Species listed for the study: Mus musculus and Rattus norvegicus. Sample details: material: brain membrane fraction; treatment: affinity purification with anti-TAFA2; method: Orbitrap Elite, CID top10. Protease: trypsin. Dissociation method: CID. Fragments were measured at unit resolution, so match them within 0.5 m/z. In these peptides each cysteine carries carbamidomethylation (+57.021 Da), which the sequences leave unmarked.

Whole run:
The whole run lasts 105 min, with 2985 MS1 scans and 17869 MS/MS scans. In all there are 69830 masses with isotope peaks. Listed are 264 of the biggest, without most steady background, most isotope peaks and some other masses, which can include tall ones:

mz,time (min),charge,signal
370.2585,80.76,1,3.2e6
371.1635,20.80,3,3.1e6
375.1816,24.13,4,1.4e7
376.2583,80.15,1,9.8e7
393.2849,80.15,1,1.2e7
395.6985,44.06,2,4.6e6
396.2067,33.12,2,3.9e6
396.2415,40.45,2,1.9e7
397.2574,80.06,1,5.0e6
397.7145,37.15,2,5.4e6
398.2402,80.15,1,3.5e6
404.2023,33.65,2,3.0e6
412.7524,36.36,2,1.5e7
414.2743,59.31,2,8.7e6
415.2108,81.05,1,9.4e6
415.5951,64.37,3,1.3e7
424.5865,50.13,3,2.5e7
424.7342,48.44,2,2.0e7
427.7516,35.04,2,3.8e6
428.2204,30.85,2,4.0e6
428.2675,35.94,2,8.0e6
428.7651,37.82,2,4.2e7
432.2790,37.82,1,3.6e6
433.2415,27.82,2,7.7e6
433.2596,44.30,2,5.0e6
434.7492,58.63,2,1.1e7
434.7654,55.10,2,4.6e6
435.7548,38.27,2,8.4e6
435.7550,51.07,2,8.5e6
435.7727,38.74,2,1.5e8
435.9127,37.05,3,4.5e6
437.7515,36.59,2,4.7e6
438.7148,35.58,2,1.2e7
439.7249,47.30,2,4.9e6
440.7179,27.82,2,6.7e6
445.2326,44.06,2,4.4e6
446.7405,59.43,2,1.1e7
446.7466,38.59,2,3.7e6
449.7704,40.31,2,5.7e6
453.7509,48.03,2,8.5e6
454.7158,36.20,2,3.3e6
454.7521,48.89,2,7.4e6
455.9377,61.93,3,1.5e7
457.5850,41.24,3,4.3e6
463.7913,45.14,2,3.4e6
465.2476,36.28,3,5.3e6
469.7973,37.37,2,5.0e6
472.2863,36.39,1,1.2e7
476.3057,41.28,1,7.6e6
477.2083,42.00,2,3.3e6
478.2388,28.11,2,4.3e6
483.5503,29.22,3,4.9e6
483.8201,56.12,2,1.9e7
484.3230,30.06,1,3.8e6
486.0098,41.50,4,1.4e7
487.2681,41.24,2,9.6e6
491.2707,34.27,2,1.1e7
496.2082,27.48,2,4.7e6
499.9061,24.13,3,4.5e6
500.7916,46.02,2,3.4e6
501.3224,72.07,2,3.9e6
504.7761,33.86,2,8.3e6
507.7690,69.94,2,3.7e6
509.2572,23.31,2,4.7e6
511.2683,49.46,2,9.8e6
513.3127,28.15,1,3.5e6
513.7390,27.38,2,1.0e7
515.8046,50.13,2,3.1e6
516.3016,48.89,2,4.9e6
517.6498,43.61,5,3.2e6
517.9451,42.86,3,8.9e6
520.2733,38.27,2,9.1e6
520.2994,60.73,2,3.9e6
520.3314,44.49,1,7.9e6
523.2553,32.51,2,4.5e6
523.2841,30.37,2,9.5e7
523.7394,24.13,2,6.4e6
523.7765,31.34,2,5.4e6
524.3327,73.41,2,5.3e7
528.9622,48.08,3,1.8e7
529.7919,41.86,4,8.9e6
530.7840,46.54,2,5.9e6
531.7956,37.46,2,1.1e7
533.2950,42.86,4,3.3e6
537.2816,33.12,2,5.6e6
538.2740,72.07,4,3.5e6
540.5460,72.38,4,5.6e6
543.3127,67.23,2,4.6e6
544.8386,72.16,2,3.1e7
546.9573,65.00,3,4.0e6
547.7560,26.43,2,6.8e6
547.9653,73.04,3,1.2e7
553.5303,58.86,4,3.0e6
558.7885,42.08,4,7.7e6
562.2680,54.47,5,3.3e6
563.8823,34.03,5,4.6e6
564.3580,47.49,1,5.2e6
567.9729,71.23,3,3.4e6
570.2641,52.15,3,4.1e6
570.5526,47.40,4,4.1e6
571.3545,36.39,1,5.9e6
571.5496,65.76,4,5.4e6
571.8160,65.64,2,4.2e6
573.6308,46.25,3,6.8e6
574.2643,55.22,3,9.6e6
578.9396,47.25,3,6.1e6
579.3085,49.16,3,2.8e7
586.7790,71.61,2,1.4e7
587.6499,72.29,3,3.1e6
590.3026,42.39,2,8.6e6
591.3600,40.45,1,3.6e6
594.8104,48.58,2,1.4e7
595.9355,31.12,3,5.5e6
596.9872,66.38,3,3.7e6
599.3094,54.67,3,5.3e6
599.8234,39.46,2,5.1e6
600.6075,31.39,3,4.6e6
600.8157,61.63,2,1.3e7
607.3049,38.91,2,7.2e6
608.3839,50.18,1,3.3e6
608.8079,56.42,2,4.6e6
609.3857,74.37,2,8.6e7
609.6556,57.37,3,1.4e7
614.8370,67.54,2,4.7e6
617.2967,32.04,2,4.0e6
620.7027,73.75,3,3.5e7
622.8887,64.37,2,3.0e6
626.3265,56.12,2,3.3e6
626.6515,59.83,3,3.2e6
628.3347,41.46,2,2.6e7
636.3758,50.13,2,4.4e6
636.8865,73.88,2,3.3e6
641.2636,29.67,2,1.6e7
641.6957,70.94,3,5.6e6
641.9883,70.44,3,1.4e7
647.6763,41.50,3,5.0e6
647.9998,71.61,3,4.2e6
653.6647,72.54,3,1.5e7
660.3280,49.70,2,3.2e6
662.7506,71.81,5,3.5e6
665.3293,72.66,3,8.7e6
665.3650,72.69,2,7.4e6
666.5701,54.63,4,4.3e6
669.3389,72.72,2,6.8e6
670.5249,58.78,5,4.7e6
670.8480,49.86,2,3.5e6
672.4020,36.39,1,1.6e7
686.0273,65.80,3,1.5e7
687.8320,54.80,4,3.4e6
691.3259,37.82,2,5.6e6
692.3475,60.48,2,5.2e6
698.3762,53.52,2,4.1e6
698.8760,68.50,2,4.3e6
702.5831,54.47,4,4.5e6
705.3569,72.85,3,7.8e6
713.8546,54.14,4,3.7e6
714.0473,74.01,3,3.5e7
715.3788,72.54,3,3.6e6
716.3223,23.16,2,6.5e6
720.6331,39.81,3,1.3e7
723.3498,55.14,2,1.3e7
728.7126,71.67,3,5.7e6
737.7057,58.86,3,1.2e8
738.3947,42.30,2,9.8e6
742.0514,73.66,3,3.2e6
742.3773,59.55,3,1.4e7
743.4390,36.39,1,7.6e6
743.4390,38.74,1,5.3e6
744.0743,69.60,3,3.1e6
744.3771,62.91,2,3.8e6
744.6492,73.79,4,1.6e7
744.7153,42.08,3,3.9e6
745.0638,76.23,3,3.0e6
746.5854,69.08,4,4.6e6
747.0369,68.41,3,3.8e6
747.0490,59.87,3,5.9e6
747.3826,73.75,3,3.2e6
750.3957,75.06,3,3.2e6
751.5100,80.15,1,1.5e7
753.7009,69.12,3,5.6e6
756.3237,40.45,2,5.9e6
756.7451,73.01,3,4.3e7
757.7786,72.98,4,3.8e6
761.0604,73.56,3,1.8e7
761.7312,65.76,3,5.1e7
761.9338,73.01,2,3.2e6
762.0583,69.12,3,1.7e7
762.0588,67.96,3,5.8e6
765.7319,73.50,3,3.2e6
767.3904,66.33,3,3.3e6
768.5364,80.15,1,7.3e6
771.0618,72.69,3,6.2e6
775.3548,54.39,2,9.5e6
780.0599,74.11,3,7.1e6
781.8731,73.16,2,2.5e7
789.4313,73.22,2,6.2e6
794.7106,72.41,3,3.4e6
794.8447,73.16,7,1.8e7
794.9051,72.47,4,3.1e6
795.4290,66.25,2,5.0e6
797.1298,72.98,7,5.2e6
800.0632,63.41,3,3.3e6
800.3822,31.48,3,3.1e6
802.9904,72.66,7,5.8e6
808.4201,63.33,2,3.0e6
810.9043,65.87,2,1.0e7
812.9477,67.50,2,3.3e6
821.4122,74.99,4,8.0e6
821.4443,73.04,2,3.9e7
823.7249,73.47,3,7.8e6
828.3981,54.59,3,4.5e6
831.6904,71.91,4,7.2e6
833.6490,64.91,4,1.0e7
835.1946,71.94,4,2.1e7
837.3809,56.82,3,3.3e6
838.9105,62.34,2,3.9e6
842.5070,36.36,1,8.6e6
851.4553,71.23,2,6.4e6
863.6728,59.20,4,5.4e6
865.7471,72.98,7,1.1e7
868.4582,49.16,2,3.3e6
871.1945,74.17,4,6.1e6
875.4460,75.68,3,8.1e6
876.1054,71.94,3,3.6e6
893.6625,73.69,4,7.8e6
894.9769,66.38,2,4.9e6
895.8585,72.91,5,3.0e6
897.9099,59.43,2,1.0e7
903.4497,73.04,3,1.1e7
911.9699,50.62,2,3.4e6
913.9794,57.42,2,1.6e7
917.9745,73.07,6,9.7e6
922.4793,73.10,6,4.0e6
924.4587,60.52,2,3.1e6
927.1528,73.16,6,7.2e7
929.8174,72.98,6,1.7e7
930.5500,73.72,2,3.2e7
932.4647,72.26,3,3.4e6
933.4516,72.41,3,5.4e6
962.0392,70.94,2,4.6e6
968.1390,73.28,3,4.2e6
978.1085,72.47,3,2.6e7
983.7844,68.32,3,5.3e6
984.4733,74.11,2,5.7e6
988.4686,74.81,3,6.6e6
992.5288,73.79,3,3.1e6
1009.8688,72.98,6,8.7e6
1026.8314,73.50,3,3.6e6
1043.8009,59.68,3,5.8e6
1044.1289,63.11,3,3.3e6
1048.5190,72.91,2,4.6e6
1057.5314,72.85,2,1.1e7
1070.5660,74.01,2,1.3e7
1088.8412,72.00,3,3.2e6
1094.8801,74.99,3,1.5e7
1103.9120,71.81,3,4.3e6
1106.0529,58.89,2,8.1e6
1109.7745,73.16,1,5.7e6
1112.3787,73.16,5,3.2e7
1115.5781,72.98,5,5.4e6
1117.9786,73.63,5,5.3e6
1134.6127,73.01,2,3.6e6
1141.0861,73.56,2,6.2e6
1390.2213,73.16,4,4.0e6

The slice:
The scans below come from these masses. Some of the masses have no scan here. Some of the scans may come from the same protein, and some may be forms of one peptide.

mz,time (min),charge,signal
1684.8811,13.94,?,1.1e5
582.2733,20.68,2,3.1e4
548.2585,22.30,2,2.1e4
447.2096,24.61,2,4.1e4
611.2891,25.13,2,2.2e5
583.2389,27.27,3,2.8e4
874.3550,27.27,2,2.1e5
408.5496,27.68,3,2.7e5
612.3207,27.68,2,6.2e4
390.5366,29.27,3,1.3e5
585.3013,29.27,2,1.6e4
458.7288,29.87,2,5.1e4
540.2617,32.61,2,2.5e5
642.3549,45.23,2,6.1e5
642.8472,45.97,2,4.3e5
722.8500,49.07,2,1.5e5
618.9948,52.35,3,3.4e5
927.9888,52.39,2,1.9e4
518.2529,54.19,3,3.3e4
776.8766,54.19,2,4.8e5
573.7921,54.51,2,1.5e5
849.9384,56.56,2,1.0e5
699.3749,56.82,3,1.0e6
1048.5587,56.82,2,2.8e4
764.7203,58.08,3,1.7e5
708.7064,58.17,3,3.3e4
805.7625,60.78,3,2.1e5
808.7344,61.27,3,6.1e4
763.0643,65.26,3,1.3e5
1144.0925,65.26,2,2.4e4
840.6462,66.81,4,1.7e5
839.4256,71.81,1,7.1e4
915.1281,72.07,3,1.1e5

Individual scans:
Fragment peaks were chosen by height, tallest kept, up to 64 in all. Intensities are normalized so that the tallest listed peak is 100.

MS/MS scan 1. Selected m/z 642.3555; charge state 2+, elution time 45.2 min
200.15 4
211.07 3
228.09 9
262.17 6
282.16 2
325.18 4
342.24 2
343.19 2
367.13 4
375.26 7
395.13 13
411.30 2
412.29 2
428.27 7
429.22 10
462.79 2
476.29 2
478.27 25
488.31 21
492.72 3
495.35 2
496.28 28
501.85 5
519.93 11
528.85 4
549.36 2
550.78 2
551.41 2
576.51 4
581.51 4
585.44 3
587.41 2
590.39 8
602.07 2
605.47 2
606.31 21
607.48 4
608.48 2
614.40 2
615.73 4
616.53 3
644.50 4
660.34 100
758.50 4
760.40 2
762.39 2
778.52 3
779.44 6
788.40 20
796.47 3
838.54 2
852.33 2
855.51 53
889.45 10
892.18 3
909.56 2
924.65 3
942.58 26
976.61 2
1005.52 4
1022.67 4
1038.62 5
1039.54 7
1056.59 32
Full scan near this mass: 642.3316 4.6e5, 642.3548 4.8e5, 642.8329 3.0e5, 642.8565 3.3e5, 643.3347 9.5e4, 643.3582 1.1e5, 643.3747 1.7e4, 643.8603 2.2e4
Match: NLNSPNGVLLSR (0.99)
From: Semaphorin-6D (Sema6d, Q76KF0)
Explained peaks:
  200.15 a2+
  211.07 b2-NH3+
  228.09 b2+
  262.17 y2+
  325.18 b3-NH3+
  342.24 b3+
  375.26 y3+
  411.30 b4-H2O+
  428.27 y8++
  429.22 b4+
  488.31 y4+
  519.93 y10-H2O++
  528.85 y10++
  585.44 y11++
  587.41 y5+
  644.50 y6+
  758.50 y7+
  779.44 b8-NH3+
  796.47 b8+
  855.51 y8+
  909.56 b9+
  942.58 y9+
  1005.52 b10-NH3+
  1022.67 b10+
  1038.62 y10-H2O+
  1039.54 y10-NH3+
  1056.59 y10+

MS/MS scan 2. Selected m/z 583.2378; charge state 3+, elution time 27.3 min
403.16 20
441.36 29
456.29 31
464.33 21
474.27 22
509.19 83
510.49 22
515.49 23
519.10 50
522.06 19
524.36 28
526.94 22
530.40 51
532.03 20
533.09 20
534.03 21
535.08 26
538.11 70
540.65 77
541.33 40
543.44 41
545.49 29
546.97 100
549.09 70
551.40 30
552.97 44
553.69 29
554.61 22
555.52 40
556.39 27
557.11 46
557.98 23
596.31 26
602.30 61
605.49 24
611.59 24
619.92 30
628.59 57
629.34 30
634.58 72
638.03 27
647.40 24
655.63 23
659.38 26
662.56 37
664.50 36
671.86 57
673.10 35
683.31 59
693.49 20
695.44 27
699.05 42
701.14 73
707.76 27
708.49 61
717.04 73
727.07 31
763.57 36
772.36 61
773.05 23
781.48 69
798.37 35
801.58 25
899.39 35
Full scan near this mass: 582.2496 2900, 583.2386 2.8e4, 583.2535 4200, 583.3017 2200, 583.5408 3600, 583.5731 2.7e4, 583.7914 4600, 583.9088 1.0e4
Match: DAESAQSCTDSSGSFAK (0.99)
From: Semaphorin-6D (Sema6d, Q76KF0)
Explained peaks:
  403.16 b4+
  474.27 b5+
  509.19 y5+
  524.36 b10-H2O++
  530.40 y10++
  596.31 y6+
  602.30 b6+
  638.03 y12++
  683.31 y7+
  717.04 y14++
  781.48 y15++
  798.37 y8+
  801.58 b16++
  899.39 y9+

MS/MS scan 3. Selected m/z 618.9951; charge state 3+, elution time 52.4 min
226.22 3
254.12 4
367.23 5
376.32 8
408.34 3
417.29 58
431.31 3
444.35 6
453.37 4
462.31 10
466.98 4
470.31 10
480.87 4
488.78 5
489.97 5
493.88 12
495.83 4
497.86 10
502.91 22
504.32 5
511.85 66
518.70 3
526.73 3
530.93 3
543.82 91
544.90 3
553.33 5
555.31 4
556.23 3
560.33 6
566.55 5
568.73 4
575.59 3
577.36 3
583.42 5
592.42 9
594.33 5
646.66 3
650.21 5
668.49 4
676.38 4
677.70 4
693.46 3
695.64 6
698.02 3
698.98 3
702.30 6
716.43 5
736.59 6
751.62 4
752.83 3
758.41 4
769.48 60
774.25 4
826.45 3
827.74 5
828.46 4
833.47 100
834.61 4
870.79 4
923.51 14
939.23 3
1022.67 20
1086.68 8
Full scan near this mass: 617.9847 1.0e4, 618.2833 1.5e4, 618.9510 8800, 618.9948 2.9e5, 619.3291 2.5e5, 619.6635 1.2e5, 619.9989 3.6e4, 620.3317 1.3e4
Match: RVDVPTTPGVPMTSLER (0.99)
From: Semaphorin-6D (Sema6d, Q76KF0)
Explained peaks:
  376.32 b7-H2O++
  417.29 y3+
  462.31 b9++
  466.98 y8++
  470.31 b4+
  502.91 b10-H2O++
  504.32 y4+
  511.85 b10++
  543.82 y10++
  560.33 b11++
  594.33 y11++
  668.49 b6+
  676.38 b13++
  693.46 y13++
  769.48 b7+
  833.47 y7+
  834.61 y7+ isotope
  923.51 b9+
  1022.67 b10+
  1086.68 y10+

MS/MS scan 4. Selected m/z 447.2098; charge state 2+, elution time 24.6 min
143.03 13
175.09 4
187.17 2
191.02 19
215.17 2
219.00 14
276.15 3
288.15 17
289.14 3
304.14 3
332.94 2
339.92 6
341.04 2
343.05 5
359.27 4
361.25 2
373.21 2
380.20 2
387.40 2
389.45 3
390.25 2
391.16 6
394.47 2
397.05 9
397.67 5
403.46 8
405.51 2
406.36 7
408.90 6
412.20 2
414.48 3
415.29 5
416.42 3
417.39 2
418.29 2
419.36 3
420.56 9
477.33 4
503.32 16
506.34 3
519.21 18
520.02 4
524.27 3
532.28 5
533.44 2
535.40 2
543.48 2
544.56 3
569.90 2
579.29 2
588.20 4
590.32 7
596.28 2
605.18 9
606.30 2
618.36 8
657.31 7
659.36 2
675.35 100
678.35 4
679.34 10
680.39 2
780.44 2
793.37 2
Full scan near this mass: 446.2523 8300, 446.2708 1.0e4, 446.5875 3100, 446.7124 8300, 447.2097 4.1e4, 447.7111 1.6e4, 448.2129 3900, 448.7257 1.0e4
Match: SMGDGSALR (0.99)
From: Semaphorin-6D (Sema6d, Q76KF0)
Explained peaks:
  175.09 y1+
  191.02 a2+
  219.00 b2+
  276.15 b3+
  288.15 y2+
  359.27 y3+
  391.16 b4+
  503.32 y5+
  588.20 b7-H2O+
  618.36 y6+
  657.31 y7-H2O+
  675.35 y7+

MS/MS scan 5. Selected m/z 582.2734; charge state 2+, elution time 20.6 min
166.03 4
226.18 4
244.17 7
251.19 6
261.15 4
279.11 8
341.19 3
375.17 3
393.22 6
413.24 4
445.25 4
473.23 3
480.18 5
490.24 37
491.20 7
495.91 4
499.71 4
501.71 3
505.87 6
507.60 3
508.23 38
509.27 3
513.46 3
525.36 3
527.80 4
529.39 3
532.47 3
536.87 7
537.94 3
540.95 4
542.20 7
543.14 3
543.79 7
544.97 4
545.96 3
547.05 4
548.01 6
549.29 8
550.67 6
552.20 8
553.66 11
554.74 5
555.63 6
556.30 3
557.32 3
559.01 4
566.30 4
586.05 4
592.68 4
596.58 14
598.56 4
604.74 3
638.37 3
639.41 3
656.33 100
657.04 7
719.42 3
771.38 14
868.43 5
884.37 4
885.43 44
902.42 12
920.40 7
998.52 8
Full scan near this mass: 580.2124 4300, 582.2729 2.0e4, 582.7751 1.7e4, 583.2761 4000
Match: (+27.99)-HLNDPNSNPK (0.90)
From: Semaphorin-6D (Sema6d, Q76KF0)
Explained peaks:
  166.03 b1+
  226.18 y2-H2O+
  244.17 y2+
  251.19 a2+
  261.15 b2-H2O+
  279.11 b2+
  341.19 y3-NH3+
  375.17 b3-H2O+
  393.22 b3+
  445.25 y4+
  480.18 a4+
  490.24 b4-H2O+
  508.23 b4+
  509.27 b4+ isotope
  638.37 y6-H2O+
  656.33 y6+
  719.42 b6+
  771.38 y7+
  868.43 y8-NH3+
  885.43 y8+
  902.42 b8-H2O+
  920.40 b8+
  998.52 y9+

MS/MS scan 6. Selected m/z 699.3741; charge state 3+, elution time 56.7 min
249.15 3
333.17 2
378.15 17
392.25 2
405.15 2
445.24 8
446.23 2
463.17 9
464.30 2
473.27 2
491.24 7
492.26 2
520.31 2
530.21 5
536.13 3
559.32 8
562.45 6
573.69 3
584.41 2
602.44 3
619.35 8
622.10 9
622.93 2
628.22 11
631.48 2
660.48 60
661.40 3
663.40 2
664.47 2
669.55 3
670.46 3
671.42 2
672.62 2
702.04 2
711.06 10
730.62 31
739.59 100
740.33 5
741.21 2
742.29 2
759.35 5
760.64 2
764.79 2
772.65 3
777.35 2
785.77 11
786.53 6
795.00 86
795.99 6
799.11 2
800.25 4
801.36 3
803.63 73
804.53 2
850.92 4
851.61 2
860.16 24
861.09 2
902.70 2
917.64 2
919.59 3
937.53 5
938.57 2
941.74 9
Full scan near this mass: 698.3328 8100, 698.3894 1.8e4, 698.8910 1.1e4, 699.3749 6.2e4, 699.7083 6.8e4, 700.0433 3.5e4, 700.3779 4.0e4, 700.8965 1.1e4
Match: VDYIQGTPVSVHLQPSLSR (0.99)
From: Semaphorin-6D (Sema6d, Q76KF0)
Explained peaks:
  378.15 b3+
  445.24 y4-NH3+
  446.23 y4-NH3+ isotope
  463.17 a4+
  473.27 b4-H2O+
  491.24 b4+
  492.26 b4+ isotope
  559.32 y5+
  562.45 y10++
  619.35 b5+
  622.10 y17-H2O+++
  628.22 y17+++
  660.48 y12++
  711.06 y13++
  730.62 y14-H2O++
  739.59 y14++
  759.35 b7-H2O+
  777.35 b7+
  803.63 y15++
  860.16 y16++
  919.59 y8-H2O+
  937.53 y8+
  938.57 y8+ isotope
  941.74 y17++

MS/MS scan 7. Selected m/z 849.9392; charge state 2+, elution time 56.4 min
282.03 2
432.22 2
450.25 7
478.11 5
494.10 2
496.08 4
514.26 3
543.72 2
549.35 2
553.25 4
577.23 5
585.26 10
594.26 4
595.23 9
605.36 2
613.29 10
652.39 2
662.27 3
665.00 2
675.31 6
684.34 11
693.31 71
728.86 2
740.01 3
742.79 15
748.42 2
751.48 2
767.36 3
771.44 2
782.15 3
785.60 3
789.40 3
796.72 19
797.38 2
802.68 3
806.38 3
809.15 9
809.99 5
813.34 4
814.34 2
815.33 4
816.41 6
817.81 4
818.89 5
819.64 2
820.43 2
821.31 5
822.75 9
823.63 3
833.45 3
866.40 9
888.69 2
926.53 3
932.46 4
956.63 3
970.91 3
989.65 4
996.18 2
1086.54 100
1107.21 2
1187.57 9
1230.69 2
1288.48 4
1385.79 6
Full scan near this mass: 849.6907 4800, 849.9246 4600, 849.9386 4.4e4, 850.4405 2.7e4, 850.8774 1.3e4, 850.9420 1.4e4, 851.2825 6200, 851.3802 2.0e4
Relative to scan 3, the neutral mass is about 156.10 Da lighter. The peaks in common include that scan's y7+, y10+, y10++, y11++ and y13++. Moved by the same mass: that scan's b7+ to 613.29 (b6+ here), b9+ to 767.36 (b8+ here), b10+ to 866.40 (b9+ here).
Match: VDVPTTPGVPMTSLER (0.99)
From: Semaphorin-6D (Sema6d, Q76KF0)
Explained peaks:
  543.72 y10++
  585.26 a6+
  594.26 y11++
  595.23 b6-H2O+
  605.36 y5+
  613.29 b6+
  684.34 y13-H2O++
  693.31 y13++
  742.79 y14++
  767.36 b8+
  815.33 y7-H2O+
  816.41 y7-NH3+
  833.45 y7+
  866.40 b9+
  932.46 y8+
  1086.54 y10+
  1187.57 y11+
  1385.79 y13+

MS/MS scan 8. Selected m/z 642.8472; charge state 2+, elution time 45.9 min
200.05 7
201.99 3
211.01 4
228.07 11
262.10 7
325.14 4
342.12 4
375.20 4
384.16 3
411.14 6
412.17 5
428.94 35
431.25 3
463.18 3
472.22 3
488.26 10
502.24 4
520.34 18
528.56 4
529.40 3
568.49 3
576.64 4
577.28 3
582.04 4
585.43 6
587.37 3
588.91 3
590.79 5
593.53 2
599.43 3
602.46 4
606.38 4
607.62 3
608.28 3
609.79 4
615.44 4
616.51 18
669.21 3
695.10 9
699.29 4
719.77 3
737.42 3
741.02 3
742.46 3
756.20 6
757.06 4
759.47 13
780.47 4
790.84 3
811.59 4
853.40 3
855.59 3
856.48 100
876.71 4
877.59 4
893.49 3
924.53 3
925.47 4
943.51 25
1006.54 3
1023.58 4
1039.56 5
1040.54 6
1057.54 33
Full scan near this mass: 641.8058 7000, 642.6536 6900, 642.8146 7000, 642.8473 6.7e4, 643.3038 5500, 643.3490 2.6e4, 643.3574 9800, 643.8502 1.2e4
Relative to scan 1, the neutral mass is about 0.98 Da heavier. Shared peaks include that scan's b2+, b3+, y2+, y3+, y4+ and y5+.
Match: NLNSPN(+0.98)GVLLSR (0.95)
From: Semaphorin-6D (Sema6d, Q76KF0)
Explained peaks:
  200.05 a2+
  211.01 b2-NH3+
  228.07 b2+
  262.10 y2+
  325.14 b3-NH3+
  342.12 b3+
  375.20 y3+
  411.14 b4-H2O+
  428.94 y8++
  488.26 y4+
  520.34 y10-H2O++
  587.37 y5+
  742.46 y7-NH3+
  759.47 y7+
  856.48 y8+
  893.49 b9-NH3+
  925.47 y9-H2O+
  943.51 y9+
  1006.54 b10-NH3+
  1023.58 b10+
  1039.56 y10-H2O+
  1040.54 y10-NH3+
  1057.54 y10+

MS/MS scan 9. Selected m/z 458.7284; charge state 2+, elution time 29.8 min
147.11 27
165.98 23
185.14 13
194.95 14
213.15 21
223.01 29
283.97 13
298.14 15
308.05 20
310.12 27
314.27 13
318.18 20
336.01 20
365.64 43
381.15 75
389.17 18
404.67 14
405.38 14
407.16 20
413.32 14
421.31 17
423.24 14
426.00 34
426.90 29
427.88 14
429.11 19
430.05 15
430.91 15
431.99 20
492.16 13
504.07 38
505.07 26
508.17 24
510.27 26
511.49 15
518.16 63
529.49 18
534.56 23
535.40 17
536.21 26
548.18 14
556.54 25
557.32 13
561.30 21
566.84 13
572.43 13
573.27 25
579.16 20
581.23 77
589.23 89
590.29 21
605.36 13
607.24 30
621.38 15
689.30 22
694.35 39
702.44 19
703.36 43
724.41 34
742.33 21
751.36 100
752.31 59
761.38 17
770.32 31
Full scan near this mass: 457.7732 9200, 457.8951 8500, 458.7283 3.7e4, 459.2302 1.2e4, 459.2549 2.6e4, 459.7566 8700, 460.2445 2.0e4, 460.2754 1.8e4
Match: (+27.99)-HGLAEAYK (0.90)
From: Semaphorin-6D (Sema6d, Q76KF0)
Explained peaks:
  147.11 y1+
  165.98 b1+
  223.01 b2+
  308.05 a3+
  310.12 y2+
  318.18 b3-H2O+
  336.01 b3+
  381.15 y3+
  389.17 b4-H2O+
  407.16 b4+
  492.16 y4-H2O+
  510.27 y4+
  518.16 b5-H2O+
  536.21 b5+
  581.23 y5+
  589.23 b6-H2O+
  590.29 b6-H2O+ isotope
  607.24 b6+
  694.35 y6+
  751.36 y7+
  752.31 y7+ isotope
  770.32 b7+

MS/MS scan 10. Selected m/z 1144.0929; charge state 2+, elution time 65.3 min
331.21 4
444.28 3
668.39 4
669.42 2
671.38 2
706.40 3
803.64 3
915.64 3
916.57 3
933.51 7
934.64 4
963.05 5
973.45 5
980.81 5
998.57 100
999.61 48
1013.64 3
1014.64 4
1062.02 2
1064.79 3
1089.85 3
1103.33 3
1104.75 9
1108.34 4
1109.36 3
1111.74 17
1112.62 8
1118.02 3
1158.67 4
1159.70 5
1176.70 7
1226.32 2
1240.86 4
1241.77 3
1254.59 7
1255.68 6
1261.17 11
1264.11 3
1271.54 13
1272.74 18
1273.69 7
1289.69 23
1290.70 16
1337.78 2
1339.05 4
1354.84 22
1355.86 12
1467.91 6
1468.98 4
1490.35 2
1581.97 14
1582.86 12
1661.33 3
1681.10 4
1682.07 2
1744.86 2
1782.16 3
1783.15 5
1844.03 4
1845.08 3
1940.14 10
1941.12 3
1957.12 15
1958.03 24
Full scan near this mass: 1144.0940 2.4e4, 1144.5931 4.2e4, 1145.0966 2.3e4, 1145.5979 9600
Match: DQVYTVNLNEIPQTEVIPSK (0.99)
From: Semaphorin-6D (Sema6d, Q76KF0)
Explained peaks:
  331.21 y3+
  444.28 y4+
  706.40 b6+
  915.64 b8-H2O+
  933.51 b8+
  934.64 b8+ isotope
  998.57 y9+
  999.61 y9+ isotope
  1013.64 y18-H2O++
  1111.74 y10+
  1112.62 y10+ isotope
  1158.67 b10-H2O+
  1159.70 b10-NH3+
  1176.70 b10+
  1240.86 y11+
  1241.77 y11+ isotope
  1272.74 b11-NH3+
  1273.69 b11-NH3+ isotope
  1289.69 b11+
  1290.70 b11+ isotope
  1337.78 y12-NH3+
  1354.84 y12+
  1355.86 y12+ isotope
  1467.91 y13+
  1468.98 y13+ isotope
  1581.97 y14+
  1582.86 y14+ isotope
  1681.10 y15+
  1682.07 y15+ isotope
  1744.86 b15+
  1782.16 y16+
  1844.03 b16+
  1845.08 b16+ isotope
  1940.14 b17-NH3+
  1941.12 b17-NH3+ isotope
  1957.12 b17+

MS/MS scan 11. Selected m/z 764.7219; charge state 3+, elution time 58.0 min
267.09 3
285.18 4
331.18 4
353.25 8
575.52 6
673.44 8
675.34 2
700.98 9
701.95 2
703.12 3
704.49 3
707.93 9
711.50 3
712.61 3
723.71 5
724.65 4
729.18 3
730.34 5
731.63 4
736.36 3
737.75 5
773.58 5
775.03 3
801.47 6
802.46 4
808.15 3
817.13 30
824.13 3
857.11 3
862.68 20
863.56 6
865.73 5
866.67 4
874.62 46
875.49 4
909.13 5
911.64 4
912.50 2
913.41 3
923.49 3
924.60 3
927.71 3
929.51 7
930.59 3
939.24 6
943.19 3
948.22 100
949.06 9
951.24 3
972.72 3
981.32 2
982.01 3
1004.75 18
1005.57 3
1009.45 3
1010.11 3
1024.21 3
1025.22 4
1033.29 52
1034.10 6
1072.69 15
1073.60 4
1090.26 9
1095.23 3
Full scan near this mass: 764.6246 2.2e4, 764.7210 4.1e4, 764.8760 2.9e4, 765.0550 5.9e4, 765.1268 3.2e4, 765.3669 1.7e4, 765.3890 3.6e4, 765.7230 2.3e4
Match: LNGLFDSPVKEYQQNIDSPK (0.99)
From: Semaphorin-6D (Sema6d, Q76KF0)
Explained peaks:
  285.18 b3+
  331.18 y3+
  673.44 y6+
  675.34 y11++
  773.58 y13++
  801.47 y7+
  802.46 y7+ isotope
  817.13 y14++
  874.62 y15++
  929.51 y8+
  930.59 y8+ isotope
  948.22 y16++
  1004.75 y17++
  1033.29 y18++
  1090.26 y19++

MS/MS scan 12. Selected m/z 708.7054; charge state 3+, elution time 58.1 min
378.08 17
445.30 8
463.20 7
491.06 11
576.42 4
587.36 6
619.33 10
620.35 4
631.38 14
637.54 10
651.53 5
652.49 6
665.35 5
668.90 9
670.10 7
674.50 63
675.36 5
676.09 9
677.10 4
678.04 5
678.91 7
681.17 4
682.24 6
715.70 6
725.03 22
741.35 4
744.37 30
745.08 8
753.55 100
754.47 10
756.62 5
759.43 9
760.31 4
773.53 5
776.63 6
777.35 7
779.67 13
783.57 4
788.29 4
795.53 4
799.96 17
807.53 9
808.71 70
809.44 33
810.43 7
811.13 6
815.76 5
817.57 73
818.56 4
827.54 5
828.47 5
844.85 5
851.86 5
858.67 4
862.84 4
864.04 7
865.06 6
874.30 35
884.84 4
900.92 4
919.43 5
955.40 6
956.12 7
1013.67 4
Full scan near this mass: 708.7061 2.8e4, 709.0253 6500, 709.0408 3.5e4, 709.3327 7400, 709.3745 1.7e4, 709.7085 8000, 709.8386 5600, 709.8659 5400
Match: VDYIQGTPVSVHLQPS(+27.99)LSR (0.40); or VDYIQGTPVSVHLQPSLS(+27.99)R (0.40); or VDYIQGTPVS(+27.99)VHLQPSLSR (0.10)
The doubt is over which residue is modified.
From: Semaphorin-6D (Sema6d, Q76KF0)
Explained peaks (top candidate):
  378.08 b3+
  491.06 b4+
  587.36 y5+
  619.33 b5+
  620.35 b5+ isotope
  637.54 y17+++
  674.50 y12++
  676.09 b6+
  677.10 b6+ isotope
  725.03 y13++
  744.37 y14-H2O++
  753.55 y14++
  777.35 b7+
  817.57 y15++
  874.30 b8+

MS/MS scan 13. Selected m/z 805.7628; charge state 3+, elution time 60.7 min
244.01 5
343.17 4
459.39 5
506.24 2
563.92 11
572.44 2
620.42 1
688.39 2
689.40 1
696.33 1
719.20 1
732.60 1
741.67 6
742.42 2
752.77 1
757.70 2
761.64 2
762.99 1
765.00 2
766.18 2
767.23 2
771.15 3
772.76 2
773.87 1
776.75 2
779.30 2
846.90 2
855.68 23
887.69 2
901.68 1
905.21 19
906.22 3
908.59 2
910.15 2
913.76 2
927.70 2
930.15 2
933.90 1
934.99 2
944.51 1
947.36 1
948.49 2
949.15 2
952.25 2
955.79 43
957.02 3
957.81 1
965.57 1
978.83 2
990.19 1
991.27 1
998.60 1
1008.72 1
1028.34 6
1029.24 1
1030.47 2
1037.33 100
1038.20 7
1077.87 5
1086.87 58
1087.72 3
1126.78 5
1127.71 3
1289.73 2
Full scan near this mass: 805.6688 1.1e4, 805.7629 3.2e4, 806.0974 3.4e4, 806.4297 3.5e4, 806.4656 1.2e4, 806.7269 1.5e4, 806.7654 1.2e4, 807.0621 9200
Relative to scan 10, this peptide measures about 128.10 Da heavier. Recurring here: that scan's b11+. Moved by the same mass: scan 10's y3+ to 459.39 (y4+ here), y9+ to 1126.78 (y10+ here).
Match: DQVYTVNLNEIPQTEVIPSKK (0.99)
From: Semaphorin-6D (Sema6d, Q76KF0)
Explained peaks:
  244.01 b2+
  343.17 b3+
  459.39 y4+
  563.92 y10++
  855.68 y15++
  905.21 y16++
  955.79 y17++
  1037.33 y18++
  1077.87 y19-H2O++
  1086.87 y19++
  1126.78 y10+
  1127.71 y10+ isotope
  1289.73 b11+

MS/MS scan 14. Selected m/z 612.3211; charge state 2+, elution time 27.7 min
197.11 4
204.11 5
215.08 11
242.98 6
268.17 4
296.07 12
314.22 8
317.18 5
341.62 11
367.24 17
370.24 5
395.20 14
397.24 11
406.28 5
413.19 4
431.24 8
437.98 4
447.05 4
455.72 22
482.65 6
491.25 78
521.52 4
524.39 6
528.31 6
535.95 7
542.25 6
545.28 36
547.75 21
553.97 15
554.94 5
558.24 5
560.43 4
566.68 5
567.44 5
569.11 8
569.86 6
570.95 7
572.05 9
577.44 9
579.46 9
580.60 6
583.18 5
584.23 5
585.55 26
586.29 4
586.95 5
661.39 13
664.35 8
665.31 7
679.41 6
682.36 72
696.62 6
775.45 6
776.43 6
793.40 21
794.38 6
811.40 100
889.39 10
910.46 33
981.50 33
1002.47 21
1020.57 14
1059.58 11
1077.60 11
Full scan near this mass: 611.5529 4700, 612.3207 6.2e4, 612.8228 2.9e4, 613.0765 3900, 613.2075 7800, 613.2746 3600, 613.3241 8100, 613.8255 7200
Match: EIAVEHNNLGK (0.99)
From: Semaphorin-6D (Sema6d, Q76KF0)
Explained peaks:
  204.11 y2+
  215.08 a2+
  296.07 b3-H2O+
  314.22 b3+
  317.18 y3+
  341.62 y6++
  395.20 b4-H2O+
  397.24 b7++ or y7-H2O++
  406.28 y7++
  413.19 b4+
  431.24 y4+
  455.72 y8++
  491.25 y9++
  524.39 b5-H2O+
  528.31 y5-NH3+
  542.25 b5+
  545.28 y5+
  547.75 y10++
  661.39 b6-H2O+
  664.35 y6-H2O+
  679.41 b6+
  682.36 y6+
  775.45 b7-H2O+
  776.43 b7-NH3+
  793.40 b7+
  811.40 y7+
  889.39 b8-H2O+
  910.46 y8+
  981.50 y9+
  1002.47 b9-H2O+
  1020.57 b9+
  1059.58 b10-H2O+
  1077.60 b10+ or y10-NH3+

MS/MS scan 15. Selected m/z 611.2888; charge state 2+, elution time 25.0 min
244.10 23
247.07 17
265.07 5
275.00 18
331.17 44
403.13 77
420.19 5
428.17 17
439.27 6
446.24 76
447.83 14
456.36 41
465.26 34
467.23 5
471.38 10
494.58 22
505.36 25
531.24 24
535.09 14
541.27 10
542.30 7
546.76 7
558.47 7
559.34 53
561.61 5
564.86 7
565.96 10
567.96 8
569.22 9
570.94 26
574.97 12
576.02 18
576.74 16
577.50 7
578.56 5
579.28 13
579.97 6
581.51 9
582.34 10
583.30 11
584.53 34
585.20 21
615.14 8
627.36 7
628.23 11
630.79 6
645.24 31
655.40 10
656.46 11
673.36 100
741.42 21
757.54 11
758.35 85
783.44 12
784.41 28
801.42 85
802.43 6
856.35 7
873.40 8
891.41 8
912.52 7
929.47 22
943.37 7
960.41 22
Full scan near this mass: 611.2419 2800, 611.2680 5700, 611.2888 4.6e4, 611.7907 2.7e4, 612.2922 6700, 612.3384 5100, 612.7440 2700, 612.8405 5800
Compared with scan 11, the neutral mass is about 1070.58 Da lighter. The peaks in common include scan 11's y3+, y6+, y7+ and y8+.
Match: EYQQNIDSPK (0.99)
From: Semaphorin-6D (Sema6d, Q76KF0)
Explained peaks:
  244.10 y2+
  265.07 a2+
  331.17 y3+
  403.13 b3-H2O+
  446.24 y4+
  465.26 y8++
  531.24 b4-H2O+
  541.27 y5-H2O+
  546.76 y9++
  559.34 y5+
  645.24 b5-H2O+
  655.40 y6-H2O+
  673.36 y6+
  758.35 b6-H2O+
  783.44 y7-H2O+
  784.41 y7-NH3+
  801.42 y7+
  802.43 y7+ isotope
  873.40 b7-H2O+
  891.41 b7+
  912.52 y8-NH3+
  929.47 y8+
  960.41 b8-H2O+

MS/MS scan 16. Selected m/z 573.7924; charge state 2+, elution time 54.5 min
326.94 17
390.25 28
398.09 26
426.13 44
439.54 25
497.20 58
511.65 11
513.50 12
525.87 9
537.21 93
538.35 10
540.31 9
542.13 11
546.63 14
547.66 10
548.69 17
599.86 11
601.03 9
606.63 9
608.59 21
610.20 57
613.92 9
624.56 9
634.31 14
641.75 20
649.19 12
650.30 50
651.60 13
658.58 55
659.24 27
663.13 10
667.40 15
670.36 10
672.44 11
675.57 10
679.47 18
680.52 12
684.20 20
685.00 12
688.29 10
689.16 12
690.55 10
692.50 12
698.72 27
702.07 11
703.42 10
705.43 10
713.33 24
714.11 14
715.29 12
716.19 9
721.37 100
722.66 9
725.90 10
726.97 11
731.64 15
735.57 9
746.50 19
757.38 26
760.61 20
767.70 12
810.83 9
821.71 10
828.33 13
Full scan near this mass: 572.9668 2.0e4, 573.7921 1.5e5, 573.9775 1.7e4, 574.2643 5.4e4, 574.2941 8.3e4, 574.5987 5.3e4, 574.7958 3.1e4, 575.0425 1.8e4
Match: (-17.03)-QTNVALFADGK (0.99)
From: Semaphorin-6D (Sema6d, Q76KF0)
Explained peaks:
  390.25 y4+
  426.13 b4+
  497.20 b5+
  537.21 y5+
  538.35 y5+ isotope
  610.20 b6+
  650.30 y6+
  721.37 y7+
  757.38 b7+
  828.33 b8+

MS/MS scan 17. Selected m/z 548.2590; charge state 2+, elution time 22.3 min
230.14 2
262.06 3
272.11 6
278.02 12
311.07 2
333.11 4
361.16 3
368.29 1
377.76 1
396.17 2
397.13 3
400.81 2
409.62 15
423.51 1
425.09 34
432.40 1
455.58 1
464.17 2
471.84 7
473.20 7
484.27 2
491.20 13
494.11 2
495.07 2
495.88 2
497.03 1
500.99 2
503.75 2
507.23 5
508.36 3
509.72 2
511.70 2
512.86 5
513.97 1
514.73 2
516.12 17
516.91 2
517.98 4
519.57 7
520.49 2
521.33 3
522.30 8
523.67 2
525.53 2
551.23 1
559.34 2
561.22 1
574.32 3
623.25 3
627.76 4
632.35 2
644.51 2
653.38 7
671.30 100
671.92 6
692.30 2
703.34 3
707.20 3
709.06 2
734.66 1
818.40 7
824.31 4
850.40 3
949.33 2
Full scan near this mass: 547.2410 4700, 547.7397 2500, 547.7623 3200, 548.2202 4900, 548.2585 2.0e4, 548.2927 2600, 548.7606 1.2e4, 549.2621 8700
Match: GGYM(+15.99)PTPTGAK (0.99)
From: Semaphorin-6D (Sema6d, Q76KF0)
Explained peaks:
  278.02 b3+
  397.13 a4+
  409.62 y8++
  425.09 b4+
  473.20 y5+
  491.20 y9++
  522.30 b5+
  574.32 y6+
  623.25 b6+
  653.38 y7-H2O+
  671.30 y7+
  818.40 y8+

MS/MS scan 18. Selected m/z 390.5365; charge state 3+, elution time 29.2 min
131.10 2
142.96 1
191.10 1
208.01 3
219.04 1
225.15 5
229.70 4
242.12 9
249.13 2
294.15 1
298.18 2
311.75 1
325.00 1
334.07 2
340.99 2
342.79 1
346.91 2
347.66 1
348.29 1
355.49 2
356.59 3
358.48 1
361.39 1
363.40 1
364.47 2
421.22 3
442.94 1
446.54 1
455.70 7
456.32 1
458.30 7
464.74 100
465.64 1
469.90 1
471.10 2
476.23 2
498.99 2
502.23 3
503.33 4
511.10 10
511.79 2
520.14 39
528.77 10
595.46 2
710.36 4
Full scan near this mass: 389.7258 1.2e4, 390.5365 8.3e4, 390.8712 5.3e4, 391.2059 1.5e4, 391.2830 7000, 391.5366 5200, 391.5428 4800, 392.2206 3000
Match: LQSMDHPLTK (0.99)
From: Semaphorin-6D (Sema6d, Q76KF0)
Explained peaks:
  225.15 b2-NH3+
  229.70 y4++
  242.12 b2+
  298.18 y5++
  356.59 b6++
  421.22 y7++
  455.70 y8-H2O++
  458.30 y4+
  464.74 y8++
  503.33 b9-H2O++
  520.14 y9-H2O++ or y9-NH3++
  528.77 y9++
  595.46 y5+
  710.36 y6+

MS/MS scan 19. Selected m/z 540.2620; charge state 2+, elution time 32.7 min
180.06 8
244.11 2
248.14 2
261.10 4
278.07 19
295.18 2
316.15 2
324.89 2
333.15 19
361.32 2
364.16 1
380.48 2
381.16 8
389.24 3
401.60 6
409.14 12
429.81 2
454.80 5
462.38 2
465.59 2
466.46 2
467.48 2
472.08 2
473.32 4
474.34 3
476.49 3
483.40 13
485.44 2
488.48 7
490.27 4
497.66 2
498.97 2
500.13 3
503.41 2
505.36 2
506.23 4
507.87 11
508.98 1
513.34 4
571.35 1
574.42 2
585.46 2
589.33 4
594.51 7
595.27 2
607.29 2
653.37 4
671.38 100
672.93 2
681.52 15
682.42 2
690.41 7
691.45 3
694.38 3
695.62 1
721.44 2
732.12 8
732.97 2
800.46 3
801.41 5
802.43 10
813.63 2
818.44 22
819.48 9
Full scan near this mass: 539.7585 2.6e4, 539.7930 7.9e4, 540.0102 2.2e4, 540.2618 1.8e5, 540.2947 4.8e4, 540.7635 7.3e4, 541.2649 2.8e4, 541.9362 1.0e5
Relative to scan 17, this peptide measures about 15.99 Da lighter. Shared peaks include scan 17's b3+, y5+, y6+ and y7+. Shifted by that mass, divided by the ion's charge: that scan's b4+ to 409.14, b5+ to 506.23, b6+ to 607.29, y8+ to 802.43, y9++ to 483.40.
Match: GGYMPTPTGAK (0.98)
From: Semaphorin-6D (Sema6d, Q76KF0)
Explained peaks:
  278.07 b3+
  381.16 a4+
  409.14 b4+
  473.32 y5+
  483.40 y9++
  506.23 b5+
  574.42 y6+
  589.33 b6-H2O+
  607.29 b6+
  653.37 y7-H2O+
  671.38 y7+
  802.43 y8+

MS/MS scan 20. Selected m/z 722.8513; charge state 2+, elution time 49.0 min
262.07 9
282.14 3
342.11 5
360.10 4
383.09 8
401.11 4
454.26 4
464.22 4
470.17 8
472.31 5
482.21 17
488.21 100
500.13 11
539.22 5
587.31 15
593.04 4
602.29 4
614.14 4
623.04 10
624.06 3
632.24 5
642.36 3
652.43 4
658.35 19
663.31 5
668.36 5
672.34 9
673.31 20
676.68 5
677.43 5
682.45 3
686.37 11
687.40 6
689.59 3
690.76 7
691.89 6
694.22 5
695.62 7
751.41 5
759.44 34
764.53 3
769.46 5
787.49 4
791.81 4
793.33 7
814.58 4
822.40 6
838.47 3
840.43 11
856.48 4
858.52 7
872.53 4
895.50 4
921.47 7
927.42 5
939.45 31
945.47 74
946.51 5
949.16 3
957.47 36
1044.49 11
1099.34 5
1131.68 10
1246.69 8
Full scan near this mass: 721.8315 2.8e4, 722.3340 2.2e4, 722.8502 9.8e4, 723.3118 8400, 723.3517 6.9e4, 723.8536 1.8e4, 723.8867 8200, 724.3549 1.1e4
Match: TPDSVWTAVPEDK (0.99)
From: Semaphorin-6D (Sema6d, Q76KF0)
Explained peaks:
  262.07 y2+
  383.09 b4-H2O+
  401.11 b4+
  470.17 y4-H2O+
  472.31 a5+
  482.21 b5-H2O+
  488.21 y4+
  500.13 b5+
  587.31 y5+
  658.35 y6+
  668.36 b6-H2O+
  672.34 y12++
  686.37 b6+
  759.44 y7+
  769.46 b7-H2O+
  787.49 b7+
  840.43 b8-H2O+
  858.52 b8+
  927.42 y8-H2O+
  939.45 b9-H2O+
  945.47 y8+
  946.51 y8+ isotope
  957.47 b9+
  1044.49 y9+
  1131.68 y10+
  1246.69 y11+

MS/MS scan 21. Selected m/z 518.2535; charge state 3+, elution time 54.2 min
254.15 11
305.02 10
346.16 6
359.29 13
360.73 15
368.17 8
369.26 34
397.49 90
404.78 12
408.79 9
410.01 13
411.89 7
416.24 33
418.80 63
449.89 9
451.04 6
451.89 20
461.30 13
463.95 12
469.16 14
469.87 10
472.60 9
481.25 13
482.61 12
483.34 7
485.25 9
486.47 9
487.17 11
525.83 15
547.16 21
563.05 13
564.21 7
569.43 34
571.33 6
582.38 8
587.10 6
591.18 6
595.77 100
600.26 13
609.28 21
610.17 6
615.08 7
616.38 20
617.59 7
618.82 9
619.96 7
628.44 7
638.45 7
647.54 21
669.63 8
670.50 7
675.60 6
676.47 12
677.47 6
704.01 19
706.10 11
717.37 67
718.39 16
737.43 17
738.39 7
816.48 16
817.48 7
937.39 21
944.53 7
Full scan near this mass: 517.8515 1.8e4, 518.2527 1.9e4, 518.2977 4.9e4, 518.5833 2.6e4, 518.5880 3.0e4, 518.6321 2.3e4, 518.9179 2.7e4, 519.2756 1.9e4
Match: TLEYDGEEISGLAR (0.90)
From: Semaphorin-6D (Sema6d, Q76KF0)
Explained peaks:
  359.29 y3+
  404.78 b7++
  416.24 y4+
  469.16 b8++
  485.25 y5-H2O+
  525.83 b9++
  569.43 b10++
  616.38 y6+
  717.37 y13-H2O++
  937.39 b8+

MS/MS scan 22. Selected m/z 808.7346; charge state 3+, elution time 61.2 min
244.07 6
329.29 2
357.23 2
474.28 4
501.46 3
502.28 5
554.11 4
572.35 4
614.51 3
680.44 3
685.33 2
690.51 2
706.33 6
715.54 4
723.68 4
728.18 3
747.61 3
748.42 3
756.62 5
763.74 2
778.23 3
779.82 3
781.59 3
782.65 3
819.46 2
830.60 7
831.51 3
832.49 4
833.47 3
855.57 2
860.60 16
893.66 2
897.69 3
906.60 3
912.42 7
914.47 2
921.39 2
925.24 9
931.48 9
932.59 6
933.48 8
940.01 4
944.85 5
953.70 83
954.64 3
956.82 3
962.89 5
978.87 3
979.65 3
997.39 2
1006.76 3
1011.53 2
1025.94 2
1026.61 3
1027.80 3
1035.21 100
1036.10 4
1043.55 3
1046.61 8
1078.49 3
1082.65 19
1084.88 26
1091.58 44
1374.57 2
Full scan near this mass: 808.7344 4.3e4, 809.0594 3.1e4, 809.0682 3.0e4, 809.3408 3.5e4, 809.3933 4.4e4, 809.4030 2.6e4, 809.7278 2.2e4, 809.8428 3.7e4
Match: KFVVQDDPNTSDFTDTISGIPK (0.99)
From: Semaphorin-6D (Sema6d, Q76KF0)
Explained peaks:
  244.07 y2+
  474.28 b4+
  501.46 y5+
  614.51 y6+
  715.54 y7+
  747.61 b13++
  748.42 y14++
  830.60 y8+
  831.51 y8+ isotope
  832.49 b7+
  833.47 b7+ isotope
  855.57 b15++
  914.47 y9-NH3+
  931.48 y9+
  932.59 y9+ isotope
  953.70 b17-H2O++
  1043.55 b9+
  1078.49 y10+

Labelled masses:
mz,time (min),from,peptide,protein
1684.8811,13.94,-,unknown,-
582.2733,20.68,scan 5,(+27.99)-HLNDPNSNPK,Sema6d
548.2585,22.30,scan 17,GGYM(+15.99)PTPTGAK,Sema6d
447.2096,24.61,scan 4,SMGDGSALR,Sema6d
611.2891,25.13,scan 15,EYQQNIDSPK,Sema6d
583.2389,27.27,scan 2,DAESAQSCTDSSGSFAK,Sema6d
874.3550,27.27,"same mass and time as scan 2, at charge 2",DAESAQSCTDSSGSFAK,Sema6d
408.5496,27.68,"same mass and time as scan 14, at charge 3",EIAVEHNNLGK,Sema6d
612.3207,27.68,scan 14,EIAVEHNNLGK,Sema6d
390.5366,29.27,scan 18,LQSMDHPLTK,Sema6d
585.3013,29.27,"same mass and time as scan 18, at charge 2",LQSMDHPLTK,Sema6d
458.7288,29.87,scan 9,(+27.99)-HGLAEAYK,Sema6d
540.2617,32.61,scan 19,GGYMPTPTGAK,Sema6d
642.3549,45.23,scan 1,NLNSPNGVLLSR,Sema6d
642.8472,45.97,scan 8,NLNSPN(+0.98)GVLLSR,Sema6d
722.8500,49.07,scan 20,TPDSVWTAVPEDK,Sema6d
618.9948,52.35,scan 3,RVDVPTTPGVPMTSLER,Sema6d
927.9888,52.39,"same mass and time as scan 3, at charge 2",RVDVPTTPGVPMTSLER,Sema6d
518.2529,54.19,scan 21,TLEYDGEEISGLAR,Sema6d
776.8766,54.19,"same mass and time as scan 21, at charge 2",TLEYDGEEISGLAR,Sema6d
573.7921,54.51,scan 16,(-17.03)-QTNVALFADGK,Sema6d
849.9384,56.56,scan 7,VDVPTTPGVPMTSLER,Sema6d
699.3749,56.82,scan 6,VDYIQGTPVSVHLQPSLSR,Sema6d
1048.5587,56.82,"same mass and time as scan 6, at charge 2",VDYIQGTPVSVHLQPSLSR,Sema6d
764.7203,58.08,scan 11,LNGLFDSPVKEYQQNIDSPK,Sema6d
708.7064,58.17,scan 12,VDYIQGTPVSVHLQPS(+27.99)LSR (site uncertain),Sema6d
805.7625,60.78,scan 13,DQVYTVNLNEIPQTEVIPSKK,Sema6d
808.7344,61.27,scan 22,KFVVQDDPNTSDFTDTISGIPK,Sema6d
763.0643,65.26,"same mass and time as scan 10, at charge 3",DQVYTVNLNEIPQTEVIPSK,Sema6d
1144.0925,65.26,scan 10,DQVYTVNLNEIPQTEVIPSK,Sema6d
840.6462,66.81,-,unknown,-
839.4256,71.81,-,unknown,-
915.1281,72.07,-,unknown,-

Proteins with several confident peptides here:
- Scans 1, 2, 3, 4, 5, 6, 7, 8, 9, 10, 11, 12, 13, 14, 15, 16, 17, 18, 19, 20, 21 and 22: 19 peptides of Semaphorin-6D (Sema6d, Q76KF0). These scans cover residues 75-95, 152-165, 172-182, 201-209, 239-249, 349-361, 373-380, 623-644, 700-736, 853-862, 885-894, 944-960, 980-991 and 998-1027 of its 1073 residues.